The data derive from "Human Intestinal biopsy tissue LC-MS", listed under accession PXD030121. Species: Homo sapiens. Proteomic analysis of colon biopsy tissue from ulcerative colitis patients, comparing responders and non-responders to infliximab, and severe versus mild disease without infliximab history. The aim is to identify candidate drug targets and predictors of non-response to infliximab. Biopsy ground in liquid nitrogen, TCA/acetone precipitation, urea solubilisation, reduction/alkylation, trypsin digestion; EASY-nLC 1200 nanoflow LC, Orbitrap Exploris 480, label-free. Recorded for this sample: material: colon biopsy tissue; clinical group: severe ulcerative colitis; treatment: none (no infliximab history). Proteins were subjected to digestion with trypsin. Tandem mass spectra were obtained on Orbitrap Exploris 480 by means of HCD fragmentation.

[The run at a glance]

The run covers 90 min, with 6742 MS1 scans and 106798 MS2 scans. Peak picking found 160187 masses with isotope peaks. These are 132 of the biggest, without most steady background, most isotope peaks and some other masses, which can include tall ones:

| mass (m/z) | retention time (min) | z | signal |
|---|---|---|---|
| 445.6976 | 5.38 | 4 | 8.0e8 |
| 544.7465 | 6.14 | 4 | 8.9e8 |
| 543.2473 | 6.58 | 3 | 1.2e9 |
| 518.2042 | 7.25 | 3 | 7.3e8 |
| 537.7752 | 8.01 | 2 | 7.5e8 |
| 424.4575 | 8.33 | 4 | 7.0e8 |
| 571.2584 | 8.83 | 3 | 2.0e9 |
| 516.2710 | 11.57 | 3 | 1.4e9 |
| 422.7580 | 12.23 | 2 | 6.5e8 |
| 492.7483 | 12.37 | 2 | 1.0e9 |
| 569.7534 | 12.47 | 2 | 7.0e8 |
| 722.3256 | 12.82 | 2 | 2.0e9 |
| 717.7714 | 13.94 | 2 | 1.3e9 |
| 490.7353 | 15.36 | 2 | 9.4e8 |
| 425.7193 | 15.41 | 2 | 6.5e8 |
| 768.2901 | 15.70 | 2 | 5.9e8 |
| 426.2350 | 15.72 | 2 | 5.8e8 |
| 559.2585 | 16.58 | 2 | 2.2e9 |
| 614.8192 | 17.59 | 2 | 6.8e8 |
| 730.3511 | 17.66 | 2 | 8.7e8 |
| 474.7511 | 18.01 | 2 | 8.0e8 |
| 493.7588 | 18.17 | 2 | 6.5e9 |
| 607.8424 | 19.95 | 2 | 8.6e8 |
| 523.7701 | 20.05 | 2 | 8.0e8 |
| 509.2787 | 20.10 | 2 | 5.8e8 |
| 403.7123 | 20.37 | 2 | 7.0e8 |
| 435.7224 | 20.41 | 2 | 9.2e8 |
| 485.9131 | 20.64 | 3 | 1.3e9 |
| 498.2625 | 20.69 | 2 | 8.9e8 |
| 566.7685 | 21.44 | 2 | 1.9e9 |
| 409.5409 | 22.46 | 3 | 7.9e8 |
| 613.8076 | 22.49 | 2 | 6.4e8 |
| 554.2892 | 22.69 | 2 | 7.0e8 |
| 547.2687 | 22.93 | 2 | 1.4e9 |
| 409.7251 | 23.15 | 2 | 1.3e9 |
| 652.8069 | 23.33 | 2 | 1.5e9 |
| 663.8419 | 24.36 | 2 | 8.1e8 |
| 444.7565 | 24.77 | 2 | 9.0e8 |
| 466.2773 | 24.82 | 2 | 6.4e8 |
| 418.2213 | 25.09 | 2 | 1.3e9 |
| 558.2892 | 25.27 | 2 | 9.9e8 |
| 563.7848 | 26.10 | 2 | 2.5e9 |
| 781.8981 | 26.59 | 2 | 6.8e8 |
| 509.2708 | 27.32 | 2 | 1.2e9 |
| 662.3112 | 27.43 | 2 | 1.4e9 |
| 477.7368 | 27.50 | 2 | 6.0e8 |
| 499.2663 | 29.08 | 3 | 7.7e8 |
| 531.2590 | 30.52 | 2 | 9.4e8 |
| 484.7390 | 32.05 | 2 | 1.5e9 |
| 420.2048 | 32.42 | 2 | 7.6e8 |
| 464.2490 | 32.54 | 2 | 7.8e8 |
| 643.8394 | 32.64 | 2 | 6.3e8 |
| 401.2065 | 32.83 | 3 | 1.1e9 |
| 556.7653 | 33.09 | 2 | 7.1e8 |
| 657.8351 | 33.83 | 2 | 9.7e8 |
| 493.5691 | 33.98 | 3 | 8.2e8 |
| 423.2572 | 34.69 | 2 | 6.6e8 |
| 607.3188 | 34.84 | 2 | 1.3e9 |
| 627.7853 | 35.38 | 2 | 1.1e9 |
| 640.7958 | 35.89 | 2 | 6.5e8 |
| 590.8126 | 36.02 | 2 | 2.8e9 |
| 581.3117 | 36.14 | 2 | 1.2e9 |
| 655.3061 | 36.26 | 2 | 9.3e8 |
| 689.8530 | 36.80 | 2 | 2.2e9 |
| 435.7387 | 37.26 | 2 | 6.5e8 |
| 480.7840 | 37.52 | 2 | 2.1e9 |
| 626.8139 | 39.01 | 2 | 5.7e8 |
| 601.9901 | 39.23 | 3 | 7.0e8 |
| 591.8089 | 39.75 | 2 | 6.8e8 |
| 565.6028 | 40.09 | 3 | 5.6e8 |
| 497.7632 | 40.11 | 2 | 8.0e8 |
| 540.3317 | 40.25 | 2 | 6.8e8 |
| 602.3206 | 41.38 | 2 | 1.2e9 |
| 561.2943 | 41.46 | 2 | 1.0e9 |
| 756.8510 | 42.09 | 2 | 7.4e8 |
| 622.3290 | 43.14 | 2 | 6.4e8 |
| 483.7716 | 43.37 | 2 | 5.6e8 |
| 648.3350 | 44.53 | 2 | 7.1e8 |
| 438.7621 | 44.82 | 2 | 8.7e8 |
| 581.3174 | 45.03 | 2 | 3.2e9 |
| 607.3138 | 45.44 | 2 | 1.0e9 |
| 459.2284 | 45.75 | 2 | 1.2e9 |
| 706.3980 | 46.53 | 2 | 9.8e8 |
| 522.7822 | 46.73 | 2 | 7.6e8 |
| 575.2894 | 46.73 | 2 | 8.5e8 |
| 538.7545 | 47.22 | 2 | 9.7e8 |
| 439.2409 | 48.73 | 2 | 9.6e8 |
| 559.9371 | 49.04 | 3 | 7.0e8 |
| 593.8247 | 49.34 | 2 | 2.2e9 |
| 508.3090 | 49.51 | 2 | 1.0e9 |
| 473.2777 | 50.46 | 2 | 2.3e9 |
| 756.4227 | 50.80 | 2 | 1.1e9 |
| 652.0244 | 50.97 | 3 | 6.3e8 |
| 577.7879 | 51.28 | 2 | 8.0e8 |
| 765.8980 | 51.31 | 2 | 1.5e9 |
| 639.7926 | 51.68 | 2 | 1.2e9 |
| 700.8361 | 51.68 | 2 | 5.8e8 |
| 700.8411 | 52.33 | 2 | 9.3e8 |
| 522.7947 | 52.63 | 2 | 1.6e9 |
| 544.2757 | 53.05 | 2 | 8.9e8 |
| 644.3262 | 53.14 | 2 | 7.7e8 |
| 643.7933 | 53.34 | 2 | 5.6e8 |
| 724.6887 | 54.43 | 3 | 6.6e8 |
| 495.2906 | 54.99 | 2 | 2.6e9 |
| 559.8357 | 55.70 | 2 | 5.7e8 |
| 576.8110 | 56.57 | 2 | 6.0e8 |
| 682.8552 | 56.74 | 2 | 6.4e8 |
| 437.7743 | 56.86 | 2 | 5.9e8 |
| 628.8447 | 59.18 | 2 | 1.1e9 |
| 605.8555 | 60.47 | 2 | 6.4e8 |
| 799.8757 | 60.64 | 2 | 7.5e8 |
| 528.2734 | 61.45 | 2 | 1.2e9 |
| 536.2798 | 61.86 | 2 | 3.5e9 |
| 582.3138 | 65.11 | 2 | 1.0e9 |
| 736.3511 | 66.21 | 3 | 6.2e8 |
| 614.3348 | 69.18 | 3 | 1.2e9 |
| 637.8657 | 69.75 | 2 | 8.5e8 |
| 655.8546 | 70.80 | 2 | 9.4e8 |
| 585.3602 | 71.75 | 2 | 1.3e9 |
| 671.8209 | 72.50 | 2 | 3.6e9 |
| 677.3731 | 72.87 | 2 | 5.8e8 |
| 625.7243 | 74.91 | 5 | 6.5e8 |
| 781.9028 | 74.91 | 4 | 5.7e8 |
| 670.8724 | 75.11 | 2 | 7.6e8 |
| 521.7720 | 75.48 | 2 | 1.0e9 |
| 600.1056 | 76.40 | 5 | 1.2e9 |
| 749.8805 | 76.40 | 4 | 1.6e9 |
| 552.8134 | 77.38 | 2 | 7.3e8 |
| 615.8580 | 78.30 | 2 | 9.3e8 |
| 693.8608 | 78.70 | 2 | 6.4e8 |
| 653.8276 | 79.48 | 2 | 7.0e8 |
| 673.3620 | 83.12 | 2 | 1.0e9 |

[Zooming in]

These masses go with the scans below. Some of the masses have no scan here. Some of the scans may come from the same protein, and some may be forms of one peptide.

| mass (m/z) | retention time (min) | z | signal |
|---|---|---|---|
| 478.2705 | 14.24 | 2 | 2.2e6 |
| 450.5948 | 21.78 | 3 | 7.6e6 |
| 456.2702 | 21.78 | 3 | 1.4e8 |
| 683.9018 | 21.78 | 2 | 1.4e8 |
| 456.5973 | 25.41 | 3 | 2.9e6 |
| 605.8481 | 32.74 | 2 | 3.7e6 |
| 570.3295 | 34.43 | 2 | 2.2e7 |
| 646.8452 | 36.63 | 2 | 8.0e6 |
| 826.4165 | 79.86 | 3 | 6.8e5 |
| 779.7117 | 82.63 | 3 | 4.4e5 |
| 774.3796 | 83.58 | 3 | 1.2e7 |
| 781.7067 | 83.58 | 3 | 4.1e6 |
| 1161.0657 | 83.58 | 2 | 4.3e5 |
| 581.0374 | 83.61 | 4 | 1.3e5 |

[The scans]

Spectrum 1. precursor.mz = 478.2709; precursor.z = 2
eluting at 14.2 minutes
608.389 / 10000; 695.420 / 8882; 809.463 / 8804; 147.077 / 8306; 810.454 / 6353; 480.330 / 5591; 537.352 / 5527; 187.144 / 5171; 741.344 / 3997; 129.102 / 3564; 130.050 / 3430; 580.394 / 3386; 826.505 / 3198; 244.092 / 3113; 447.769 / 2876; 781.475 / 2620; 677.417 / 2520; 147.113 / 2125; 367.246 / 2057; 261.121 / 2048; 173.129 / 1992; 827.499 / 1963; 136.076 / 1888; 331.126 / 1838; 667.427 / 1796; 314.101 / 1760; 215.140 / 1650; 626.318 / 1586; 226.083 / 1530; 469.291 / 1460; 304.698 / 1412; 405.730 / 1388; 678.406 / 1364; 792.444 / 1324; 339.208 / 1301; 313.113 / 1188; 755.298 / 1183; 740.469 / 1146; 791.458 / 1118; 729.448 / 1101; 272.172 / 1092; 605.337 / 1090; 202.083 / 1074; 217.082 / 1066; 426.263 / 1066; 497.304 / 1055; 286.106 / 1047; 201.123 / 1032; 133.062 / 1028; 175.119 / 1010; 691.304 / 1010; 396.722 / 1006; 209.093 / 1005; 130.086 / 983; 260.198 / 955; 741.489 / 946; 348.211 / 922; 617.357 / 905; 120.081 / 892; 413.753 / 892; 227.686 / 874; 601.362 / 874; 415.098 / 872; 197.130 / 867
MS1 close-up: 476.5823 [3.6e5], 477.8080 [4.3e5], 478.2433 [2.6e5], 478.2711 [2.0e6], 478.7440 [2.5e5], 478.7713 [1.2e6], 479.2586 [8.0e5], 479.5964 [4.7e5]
Potential peptides:
- RPLLGASNQ: very high
Explained peaks:
  147.077 y1
  261.121 y2
  367.246 b3
  480.330 b4
  537.352 b5
  608.389 b6
  304.698 b6++
  695.420 b7
  348.211 b7++
  809.463 b8
  130.050 y1-NH3
  244.092 y2-NH3
  331.126 y3-NH3
  677.417 b7-H2O
  339.208 b7-H2O++
  791.458 b8-H2O
  792.444 b8-NH3
  396.722 b8-NH3++
  580.394 a6
  667.427 a7
  781.475 a8
  202.083 SN internal

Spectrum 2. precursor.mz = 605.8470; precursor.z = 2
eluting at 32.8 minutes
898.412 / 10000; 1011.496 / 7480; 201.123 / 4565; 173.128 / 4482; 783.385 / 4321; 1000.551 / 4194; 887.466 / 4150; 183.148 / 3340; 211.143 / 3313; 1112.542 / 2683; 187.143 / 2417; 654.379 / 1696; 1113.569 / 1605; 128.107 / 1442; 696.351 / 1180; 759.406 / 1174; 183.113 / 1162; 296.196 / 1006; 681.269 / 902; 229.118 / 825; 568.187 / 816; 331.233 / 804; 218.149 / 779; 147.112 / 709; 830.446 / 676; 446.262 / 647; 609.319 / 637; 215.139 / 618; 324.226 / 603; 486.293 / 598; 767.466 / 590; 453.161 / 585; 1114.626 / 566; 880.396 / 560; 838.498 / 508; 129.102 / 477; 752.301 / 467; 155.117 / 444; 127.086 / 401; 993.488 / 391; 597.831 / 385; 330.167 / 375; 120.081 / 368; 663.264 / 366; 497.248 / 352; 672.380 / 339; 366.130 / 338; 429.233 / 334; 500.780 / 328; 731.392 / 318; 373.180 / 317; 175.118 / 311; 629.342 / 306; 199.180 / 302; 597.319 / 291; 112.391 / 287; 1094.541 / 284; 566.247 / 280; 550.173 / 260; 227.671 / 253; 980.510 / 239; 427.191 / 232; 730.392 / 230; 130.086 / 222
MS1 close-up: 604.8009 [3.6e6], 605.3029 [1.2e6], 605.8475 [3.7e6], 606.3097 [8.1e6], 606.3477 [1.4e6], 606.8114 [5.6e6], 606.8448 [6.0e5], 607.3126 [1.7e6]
Potential peptides:
- PLLGASNQALAR: very high
Explained peaks:
  175.118 y1
  672.380 y6
  759.406 y7
  830.446 y8
  887.466 y9
  1000.551 y10
  500.780 y10++
  211.143 b2
  324.226 b3
  183.148 a2

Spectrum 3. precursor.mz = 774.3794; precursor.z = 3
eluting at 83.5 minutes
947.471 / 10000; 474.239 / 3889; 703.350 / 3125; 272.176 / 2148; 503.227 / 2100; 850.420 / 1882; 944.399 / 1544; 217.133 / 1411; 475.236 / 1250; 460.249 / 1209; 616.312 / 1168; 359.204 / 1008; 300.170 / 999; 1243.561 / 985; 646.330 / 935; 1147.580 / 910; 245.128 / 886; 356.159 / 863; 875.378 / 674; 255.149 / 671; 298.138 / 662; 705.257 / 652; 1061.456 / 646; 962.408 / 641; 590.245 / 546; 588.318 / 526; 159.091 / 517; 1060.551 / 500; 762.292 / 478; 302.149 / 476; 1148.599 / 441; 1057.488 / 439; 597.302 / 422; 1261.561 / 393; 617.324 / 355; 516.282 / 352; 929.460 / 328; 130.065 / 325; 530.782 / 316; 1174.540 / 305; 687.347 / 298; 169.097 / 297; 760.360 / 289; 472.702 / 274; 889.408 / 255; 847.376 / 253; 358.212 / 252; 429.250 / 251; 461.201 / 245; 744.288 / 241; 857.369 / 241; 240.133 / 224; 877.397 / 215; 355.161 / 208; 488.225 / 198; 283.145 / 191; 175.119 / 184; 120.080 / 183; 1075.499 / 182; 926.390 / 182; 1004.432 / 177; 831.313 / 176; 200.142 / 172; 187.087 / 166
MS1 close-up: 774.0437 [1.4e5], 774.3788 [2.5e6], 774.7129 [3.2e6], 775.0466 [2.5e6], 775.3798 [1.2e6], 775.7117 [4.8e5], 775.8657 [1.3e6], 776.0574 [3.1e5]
Potential peptides:
- WLPAEYEDGLSLPFGWTPSR: very high
Explained peaks:
  175.119 y1
  359.204 y3
  460.249 y4
  646.330 y5
  703.350 y6
  850.420 y7
  947.471 y8
  474.239 y8++
  1060.551 y9
  530.782 y9++
  1147.580 y10
  300.170 b2
  597.302 b5
  760.360 b6
  889.408 b7
  1004.432 b8
  1061.456 b9
  1174.540 b10
  1261.561 b11
  929.460 y8-H2O
  1243.561 b11-H2O
  272.176 a2
  169.097 PA internal
  217.133 PF-CO internal
  245.128 PF internal
  298.138 PAE internal
  302.149 PFG internal
  358.212 LPF internal
  461.201 PAEY internal
  488.225 PFGW internal
  590.245 PAEYE internal
  120.080 immonium F
  159.091 immonium W

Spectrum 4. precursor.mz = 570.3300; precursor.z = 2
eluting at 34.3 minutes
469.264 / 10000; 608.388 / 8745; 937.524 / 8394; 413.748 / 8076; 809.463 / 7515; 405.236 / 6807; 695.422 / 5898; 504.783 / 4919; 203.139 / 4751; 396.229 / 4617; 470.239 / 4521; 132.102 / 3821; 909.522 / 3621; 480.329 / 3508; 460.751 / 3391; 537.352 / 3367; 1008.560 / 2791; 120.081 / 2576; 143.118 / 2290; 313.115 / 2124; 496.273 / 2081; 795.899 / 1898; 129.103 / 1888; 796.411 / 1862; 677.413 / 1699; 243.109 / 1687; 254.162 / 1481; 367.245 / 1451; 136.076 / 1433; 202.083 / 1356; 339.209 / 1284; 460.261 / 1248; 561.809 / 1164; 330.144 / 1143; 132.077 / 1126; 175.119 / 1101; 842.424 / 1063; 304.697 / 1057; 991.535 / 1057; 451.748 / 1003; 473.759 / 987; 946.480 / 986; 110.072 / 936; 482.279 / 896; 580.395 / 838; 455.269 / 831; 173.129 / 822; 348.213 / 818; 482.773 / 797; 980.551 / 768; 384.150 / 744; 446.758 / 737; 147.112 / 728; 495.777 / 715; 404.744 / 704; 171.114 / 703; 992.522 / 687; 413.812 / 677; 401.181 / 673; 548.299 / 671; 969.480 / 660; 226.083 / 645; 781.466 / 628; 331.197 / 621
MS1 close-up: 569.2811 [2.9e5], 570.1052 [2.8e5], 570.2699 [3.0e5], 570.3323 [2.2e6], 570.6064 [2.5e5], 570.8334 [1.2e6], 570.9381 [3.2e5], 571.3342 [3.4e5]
Against scan 1, the neutral mass is about 184.12 Da heavier. Shared peaks include scan 1's b3, b4, b5, b6, b6++, b7, b7++ and b8. Moved by the same mass: that scan's y1 to 331.197 (y3 here).
Potential peptides:
- RPLLGASNQAL: very high
Explained peaks:
  132.102 y1
  203.139 y2
  331.197 y3
  254.162 b2
  367.245 b3
  480.329 b4
  537.352 b5
  608.388 b6
  304.697 b6++
  695.422 b7
  348.213 b7++
  809.463 b8
  405.236 b8++
  937.524 b9
  469.264 b9++
  1008.560 b10
  504.783 b10++
  677.413 b7-H2O
  339.209 b7-H2O++
  396.229 b8-H2O++
  460.261 b9-H2O++
  460.751 b9-NH3++
  991.535 b10-NH3
  495.777 b10-H2O++
  496.273 b10-NH3++
  580.395 a6
  781.466 a8
  909.522 a9
  143.118 LG-CO internal
  171.114 LG internal
  202.083 SN internal
  243.109 NQ internal
  330.144 SNQ internal
  401.181 ASNQ internal

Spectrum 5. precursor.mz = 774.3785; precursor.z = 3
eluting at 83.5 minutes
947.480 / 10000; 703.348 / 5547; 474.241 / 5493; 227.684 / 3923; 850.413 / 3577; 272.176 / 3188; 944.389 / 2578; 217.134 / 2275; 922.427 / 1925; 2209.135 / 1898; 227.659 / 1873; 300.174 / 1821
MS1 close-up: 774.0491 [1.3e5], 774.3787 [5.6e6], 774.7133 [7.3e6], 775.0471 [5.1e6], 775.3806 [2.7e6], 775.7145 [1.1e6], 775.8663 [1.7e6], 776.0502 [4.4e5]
Same precursor as scan 3 and at about the same time. The peaks in common include that scan's b2, y6, y7, y8 and y8++.
Potential peptides:
- WLPAEYEDGLSLPFGWTPSR: low
Explained peaks:
  703.348 y6
  850.413 y7
  947.480 y8
  474.241 y8++
  300.174 b2
  272.176 a2

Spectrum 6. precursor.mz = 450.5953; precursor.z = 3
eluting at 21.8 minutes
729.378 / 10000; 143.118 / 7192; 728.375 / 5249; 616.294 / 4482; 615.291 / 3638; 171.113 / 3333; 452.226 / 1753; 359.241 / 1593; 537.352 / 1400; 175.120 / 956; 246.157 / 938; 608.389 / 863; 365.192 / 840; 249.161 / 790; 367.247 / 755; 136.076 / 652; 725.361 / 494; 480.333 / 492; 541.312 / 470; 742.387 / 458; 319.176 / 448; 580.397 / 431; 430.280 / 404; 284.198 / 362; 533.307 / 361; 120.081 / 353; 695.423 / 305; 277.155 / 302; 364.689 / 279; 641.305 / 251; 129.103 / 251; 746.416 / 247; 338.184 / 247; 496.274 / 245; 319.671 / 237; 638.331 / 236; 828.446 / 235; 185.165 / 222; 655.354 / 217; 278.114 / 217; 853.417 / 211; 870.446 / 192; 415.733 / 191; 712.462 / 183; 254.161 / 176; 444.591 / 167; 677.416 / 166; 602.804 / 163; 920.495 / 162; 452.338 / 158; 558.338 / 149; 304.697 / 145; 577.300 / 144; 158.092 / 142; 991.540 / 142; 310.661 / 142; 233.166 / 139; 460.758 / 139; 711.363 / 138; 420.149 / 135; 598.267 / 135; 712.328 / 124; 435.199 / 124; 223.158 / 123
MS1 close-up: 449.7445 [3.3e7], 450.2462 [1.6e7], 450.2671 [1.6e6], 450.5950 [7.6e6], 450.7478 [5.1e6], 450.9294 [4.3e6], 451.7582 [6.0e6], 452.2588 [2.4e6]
Relative to scan 4, the neutral mass is about 210.12 Da heavier. Shared peaks include that scan's b2, b3, b4, b5, b6, b6++ and b7.
Potential peptides:
- RPLLGASN[Ammonia-loss]QALAR: high
Explained peaks:
  175.120 y1
  246.157 y2
  359.241 y3
  430.280 y4
  558.338 y5
  655.354 y6
  742.387 y7
  870.446 y9
  254.161 b2
  367.247 b3
  480.333 b4
  537.352 b5
  608.389 b6
  304.697 b6++
  695.423 b7
  920.495 b9
  460.758 b9++
  991.540 b10
  496.274 b10++
  158.092 y1-NH3
  541.312 y5-NH3
  638.331 y6-NH3
  319.671 y6-NH3++
  725.361 y7-NH3
  853.417 y9-NH3
  677.416 b7-H2O
  452.338 a4
  580.397 a6
  444.591 precursor-H2O+++
  284.198 LLG internal

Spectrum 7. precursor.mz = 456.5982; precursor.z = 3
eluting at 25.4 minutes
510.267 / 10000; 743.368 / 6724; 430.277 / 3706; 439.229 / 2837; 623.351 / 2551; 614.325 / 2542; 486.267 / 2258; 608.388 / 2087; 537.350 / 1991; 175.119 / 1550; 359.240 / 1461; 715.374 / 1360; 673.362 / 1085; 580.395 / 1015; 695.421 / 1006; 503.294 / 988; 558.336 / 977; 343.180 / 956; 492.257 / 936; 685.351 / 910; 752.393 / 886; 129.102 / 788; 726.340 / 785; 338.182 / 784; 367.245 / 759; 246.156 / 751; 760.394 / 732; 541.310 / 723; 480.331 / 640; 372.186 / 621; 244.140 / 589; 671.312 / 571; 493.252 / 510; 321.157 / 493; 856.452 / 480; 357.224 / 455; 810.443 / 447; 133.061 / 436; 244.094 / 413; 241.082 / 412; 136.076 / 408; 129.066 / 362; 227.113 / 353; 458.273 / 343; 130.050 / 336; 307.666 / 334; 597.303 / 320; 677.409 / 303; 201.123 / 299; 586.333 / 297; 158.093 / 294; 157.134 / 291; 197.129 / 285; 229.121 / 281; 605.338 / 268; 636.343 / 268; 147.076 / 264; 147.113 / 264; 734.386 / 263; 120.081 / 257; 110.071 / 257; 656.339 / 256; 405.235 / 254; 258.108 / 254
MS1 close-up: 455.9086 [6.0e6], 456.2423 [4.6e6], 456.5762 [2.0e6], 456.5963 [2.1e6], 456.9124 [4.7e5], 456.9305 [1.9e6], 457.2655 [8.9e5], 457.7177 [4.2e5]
Compared with scan 6, the neutral mass is about 18.01 Da heavier. The peaks in common include that scan's b5, b6, b7, y1, y2, y3, y4 and y5. Moved by the same mass: that scan's y6 to 673.362, y7 to 760.394.
Potential peptides:
- RPLLGASN[Deamidated]QALAR: very high
Explained peaks:
  175.119 y1
  246.156 y2
  359.240 y3
  430.277 y4
  558.336 y5
  673.362 y6
  760.394 y7
  367.245 b3
  480.331 b4
  537.350 b5
  608.388 b6
  695.421 b7
  810.443 b8
  158.093 y1-NH3
  541.310 y5-NH3
  656.339 y6-NH3
  743.368 y7-NH3
  372.186 y7-NH3++
  677.409 b7-H2O
  580.395 a6

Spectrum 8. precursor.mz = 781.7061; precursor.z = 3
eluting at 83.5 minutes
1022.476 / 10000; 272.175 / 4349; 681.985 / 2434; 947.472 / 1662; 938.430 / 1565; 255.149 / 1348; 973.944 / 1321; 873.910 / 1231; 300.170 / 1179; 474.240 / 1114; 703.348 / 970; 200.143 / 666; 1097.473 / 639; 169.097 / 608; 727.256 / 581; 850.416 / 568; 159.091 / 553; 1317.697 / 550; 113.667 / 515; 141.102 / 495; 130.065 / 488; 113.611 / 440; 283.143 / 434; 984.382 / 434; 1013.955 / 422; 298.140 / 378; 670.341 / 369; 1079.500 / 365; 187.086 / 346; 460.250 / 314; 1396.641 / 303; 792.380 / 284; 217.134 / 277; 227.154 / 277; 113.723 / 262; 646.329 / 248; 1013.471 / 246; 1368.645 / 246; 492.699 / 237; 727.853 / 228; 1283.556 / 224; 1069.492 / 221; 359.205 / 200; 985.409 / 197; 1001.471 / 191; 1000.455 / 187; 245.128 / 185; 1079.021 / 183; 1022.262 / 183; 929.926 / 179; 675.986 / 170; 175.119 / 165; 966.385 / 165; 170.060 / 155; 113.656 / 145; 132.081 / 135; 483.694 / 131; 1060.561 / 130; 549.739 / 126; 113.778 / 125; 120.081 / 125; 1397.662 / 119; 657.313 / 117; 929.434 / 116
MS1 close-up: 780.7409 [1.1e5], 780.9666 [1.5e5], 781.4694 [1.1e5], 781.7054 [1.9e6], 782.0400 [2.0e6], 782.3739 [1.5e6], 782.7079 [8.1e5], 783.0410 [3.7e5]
Relative to scan 3, this peptide measures about 21.98 Da heavier. Shared peaks include scan 3's y3, y4, y5, y6, y7, y8, y8++ and y9. Moved by the same mass: scan 3's b11 to 1283.556.
Potential peptides:
- WLPAEYEDGLSLPFGWTPSR and a sodium ion in place of a proton (+21.982 Da), position not fixed by the fragments: high
Explained peaks:
  175.119 y1
  359.205 y3
  460.250 y4
  646.329 y5
  703.348 y6
  850.416 y7
  947.472 y8
  474.240 y8++
  1060.561 y9
  1317.697 y12
  727.853 y13++
  792.380 y14++
  873.910 y15++
  938.430 y16++
  973.944 y17++
  1022.476 y18++
  681.985 y18+++
  1079.021 y19++
  300.170 b2
  1283.556 b11
  1396.641 b12
  245.128 y2-NH3
  929.434 y16-H2O++
  929.926 y16-NH3++
  1013.471 y18-H2O++
  1013.955 y18-NH3++
  272.175 a2
  1368.645 a12
  141.102 PA-CO internal
  169.097 PA internal
  298.140 PAE internal
  727.256 PAEYED[Cation:Na] internal
  120.081 immonium F
  159.091 immonium W

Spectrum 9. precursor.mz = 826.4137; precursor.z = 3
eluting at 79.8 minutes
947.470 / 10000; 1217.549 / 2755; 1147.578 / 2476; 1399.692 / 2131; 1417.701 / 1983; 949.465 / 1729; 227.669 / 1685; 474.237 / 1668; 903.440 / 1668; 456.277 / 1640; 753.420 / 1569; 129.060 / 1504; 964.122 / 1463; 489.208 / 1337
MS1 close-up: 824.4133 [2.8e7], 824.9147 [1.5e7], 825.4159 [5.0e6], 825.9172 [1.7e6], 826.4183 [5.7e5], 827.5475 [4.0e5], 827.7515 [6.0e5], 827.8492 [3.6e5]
Relative to scan 3, this peptide measures about 156.10 Da heavier. Shared peaks include that scan's y8, y8++ and y10. Moved by the same mass: that scan's b2 to 456.277 (b3 here), b9 to 1217.549 (b10 here).
Potential peptides:
- RWLPAEYEDGLSLPFGWTPSR: high
Explained peaks:
  947.470 y8
  474.237 y8++
  1147.578 y10
  456.277 b3
  1217.549 b10

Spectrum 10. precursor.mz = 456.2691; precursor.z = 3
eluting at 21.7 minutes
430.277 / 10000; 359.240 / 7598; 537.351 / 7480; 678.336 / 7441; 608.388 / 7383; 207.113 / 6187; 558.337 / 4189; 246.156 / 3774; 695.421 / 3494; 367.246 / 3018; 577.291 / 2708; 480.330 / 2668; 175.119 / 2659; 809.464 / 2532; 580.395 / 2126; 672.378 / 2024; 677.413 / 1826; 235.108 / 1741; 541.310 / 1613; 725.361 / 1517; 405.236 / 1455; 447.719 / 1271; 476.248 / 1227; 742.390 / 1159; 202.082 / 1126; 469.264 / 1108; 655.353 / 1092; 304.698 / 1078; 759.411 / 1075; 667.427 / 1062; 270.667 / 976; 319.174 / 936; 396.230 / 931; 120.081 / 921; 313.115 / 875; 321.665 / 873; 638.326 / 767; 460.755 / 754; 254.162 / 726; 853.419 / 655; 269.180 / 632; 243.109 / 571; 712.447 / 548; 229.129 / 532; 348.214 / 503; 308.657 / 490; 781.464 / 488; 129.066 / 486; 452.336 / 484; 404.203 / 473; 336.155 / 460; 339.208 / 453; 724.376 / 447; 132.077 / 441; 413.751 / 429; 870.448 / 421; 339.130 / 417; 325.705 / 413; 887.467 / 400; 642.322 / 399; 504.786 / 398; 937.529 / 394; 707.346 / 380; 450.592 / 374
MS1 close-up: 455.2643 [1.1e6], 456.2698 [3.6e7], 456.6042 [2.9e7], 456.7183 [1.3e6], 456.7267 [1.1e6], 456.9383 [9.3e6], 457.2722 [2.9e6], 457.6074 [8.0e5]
Relative to scan 7, this peptide measures about 0.99 Da lighter. Shared peaks include scan 7's b5, b6, b7, y1, y2, y3, y4 and y5. Moved by the same mass: that scan's b8 to 809.464, y6 to 672.378, y7 to 759.411.
Potential peptides:
- RPLLGASNQALAR: very high
Explained peaks:
  175.119 y1
  246.156 y2
  359.240 y3
  430.277 y4
  558.337 y5
  672.378 y6
  759.411 y7
  887.467 y9
  254.162 b2
  367.246 b3
  480.330 b4
  537.351 b5
  269.180 b5++
  608.388 b6
  304.698 b6++
  695.421 b7
  348.214 b7++
  809.464 b8
  405.236 b8++
  937.529 b9
  469.264 b9++
  504.786 b10++
  229.129 y2-NH3
  541.310 y5-NH3
  655.353 y6-NH3
  742.390 y7-NH3
  870.448 y9-NH3
  677.413 b7-H2O
  339.208 b7-H2O++
  396.230 b8-H2O++
  460.755 b9-NH3++
  452.336 a4
  580.395 a6
  667.427 a7
  781.464 a8
  450.592 precursor-NH3+++
  129.066 GA internal
  202.082 SN internal
  243.109 NQ internal

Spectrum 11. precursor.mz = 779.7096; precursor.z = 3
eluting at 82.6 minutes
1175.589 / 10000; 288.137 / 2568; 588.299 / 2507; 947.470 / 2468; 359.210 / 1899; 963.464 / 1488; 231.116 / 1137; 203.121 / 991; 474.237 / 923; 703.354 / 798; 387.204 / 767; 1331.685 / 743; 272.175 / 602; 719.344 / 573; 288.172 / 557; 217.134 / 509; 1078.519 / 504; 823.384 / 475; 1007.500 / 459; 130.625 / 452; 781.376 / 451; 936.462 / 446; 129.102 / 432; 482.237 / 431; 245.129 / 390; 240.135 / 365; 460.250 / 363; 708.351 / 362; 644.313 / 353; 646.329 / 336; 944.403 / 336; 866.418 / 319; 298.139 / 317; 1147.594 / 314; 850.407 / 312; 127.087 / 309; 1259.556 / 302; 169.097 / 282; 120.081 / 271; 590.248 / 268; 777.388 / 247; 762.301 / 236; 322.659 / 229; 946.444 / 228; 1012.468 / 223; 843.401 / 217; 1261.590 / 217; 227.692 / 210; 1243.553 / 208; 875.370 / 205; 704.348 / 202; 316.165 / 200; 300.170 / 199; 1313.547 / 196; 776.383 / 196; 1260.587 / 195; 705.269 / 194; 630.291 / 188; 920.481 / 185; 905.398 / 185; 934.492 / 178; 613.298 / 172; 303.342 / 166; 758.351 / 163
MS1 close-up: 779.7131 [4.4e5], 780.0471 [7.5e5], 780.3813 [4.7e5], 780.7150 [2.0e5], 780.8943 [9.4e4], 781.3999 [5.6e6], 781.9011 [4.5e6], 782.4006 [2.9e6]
Potential peptides:
- WLP[Oxidation]AEYEDGLSLPFGWTPSR: low
- W[Oxidation]LPAEYEDGLSLPFGWTPSR: very low
These differ only in where the modification sits.
Explained peaks for the leading candidate:
  359.210 y3
  460.250 y4
  646.329 y5
  703.354 y6
  850.407 y7
  947.470 y8
  474.237 y8++
  1147.594 y10
  781.376 y14++
  300.170 b2
  613.298 b5
  905.398 b7
  245.129 y2-NH3
  708.351 y13-NH3++
  758.351 b6-H2O
  1259.556 b11-H2O
  272.175 a2
  120.081 immonium F

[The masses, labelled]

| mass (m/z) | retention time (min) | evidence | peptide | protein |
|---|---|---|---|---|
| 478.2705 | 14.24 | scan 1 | RPLLGASNQ | EPX |
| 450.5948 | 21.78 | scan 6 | RPLLGASN[Ammonia-loss]QALAR | EPX |
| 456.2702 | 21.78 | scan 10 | RPLLGASNQALAR | EPX |
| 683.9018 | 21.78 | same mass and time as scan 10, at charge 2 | RPLLGASNQALAR | EPX |
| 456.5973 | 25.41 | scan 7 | RPLLGASN[Deamidated]QALAR | EPX |
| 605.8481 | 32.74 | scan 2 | PLLGASNQALAR | EPX |
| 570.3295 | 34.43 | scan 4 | RPLLGASNQAL | EPX |
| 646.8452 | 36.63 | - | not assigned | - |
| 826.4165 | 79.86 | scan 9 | RWLPAEYEDGLSLPFGWTPSR | EPX |
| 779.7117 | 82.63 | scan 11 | WLP[Oxidation]AEYEDGLSLPFGWTPSR (only a guess) | EPX, if the peptide is right |
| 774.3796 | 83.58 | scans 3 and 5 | WLPAEYEDGLSLPFGWTPSR | EPX |
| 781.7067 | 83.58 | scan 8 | WLPAEYEDGLSLPFGWTPSR with a sodium ion in place of a proton (+21.982 Da); the site is not settled | EPX |
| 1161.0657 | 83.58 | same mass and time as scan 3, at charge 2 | WLPAEYEDGLSLPFGWTPSR | EPX |
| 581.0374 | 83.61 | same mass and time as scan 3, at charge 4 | WLPAEYEDGLSLPFGWTPSR | EPX |

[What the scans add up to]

- Scans 1, 2, 3, 4, 6, 7, 8, 9 and 10: 6 peptides of Eosinophil peroxidase (EPX, P11678). These scans cover residues 157-189 of its 715 residues. Scans 5 and 11 may belong here too.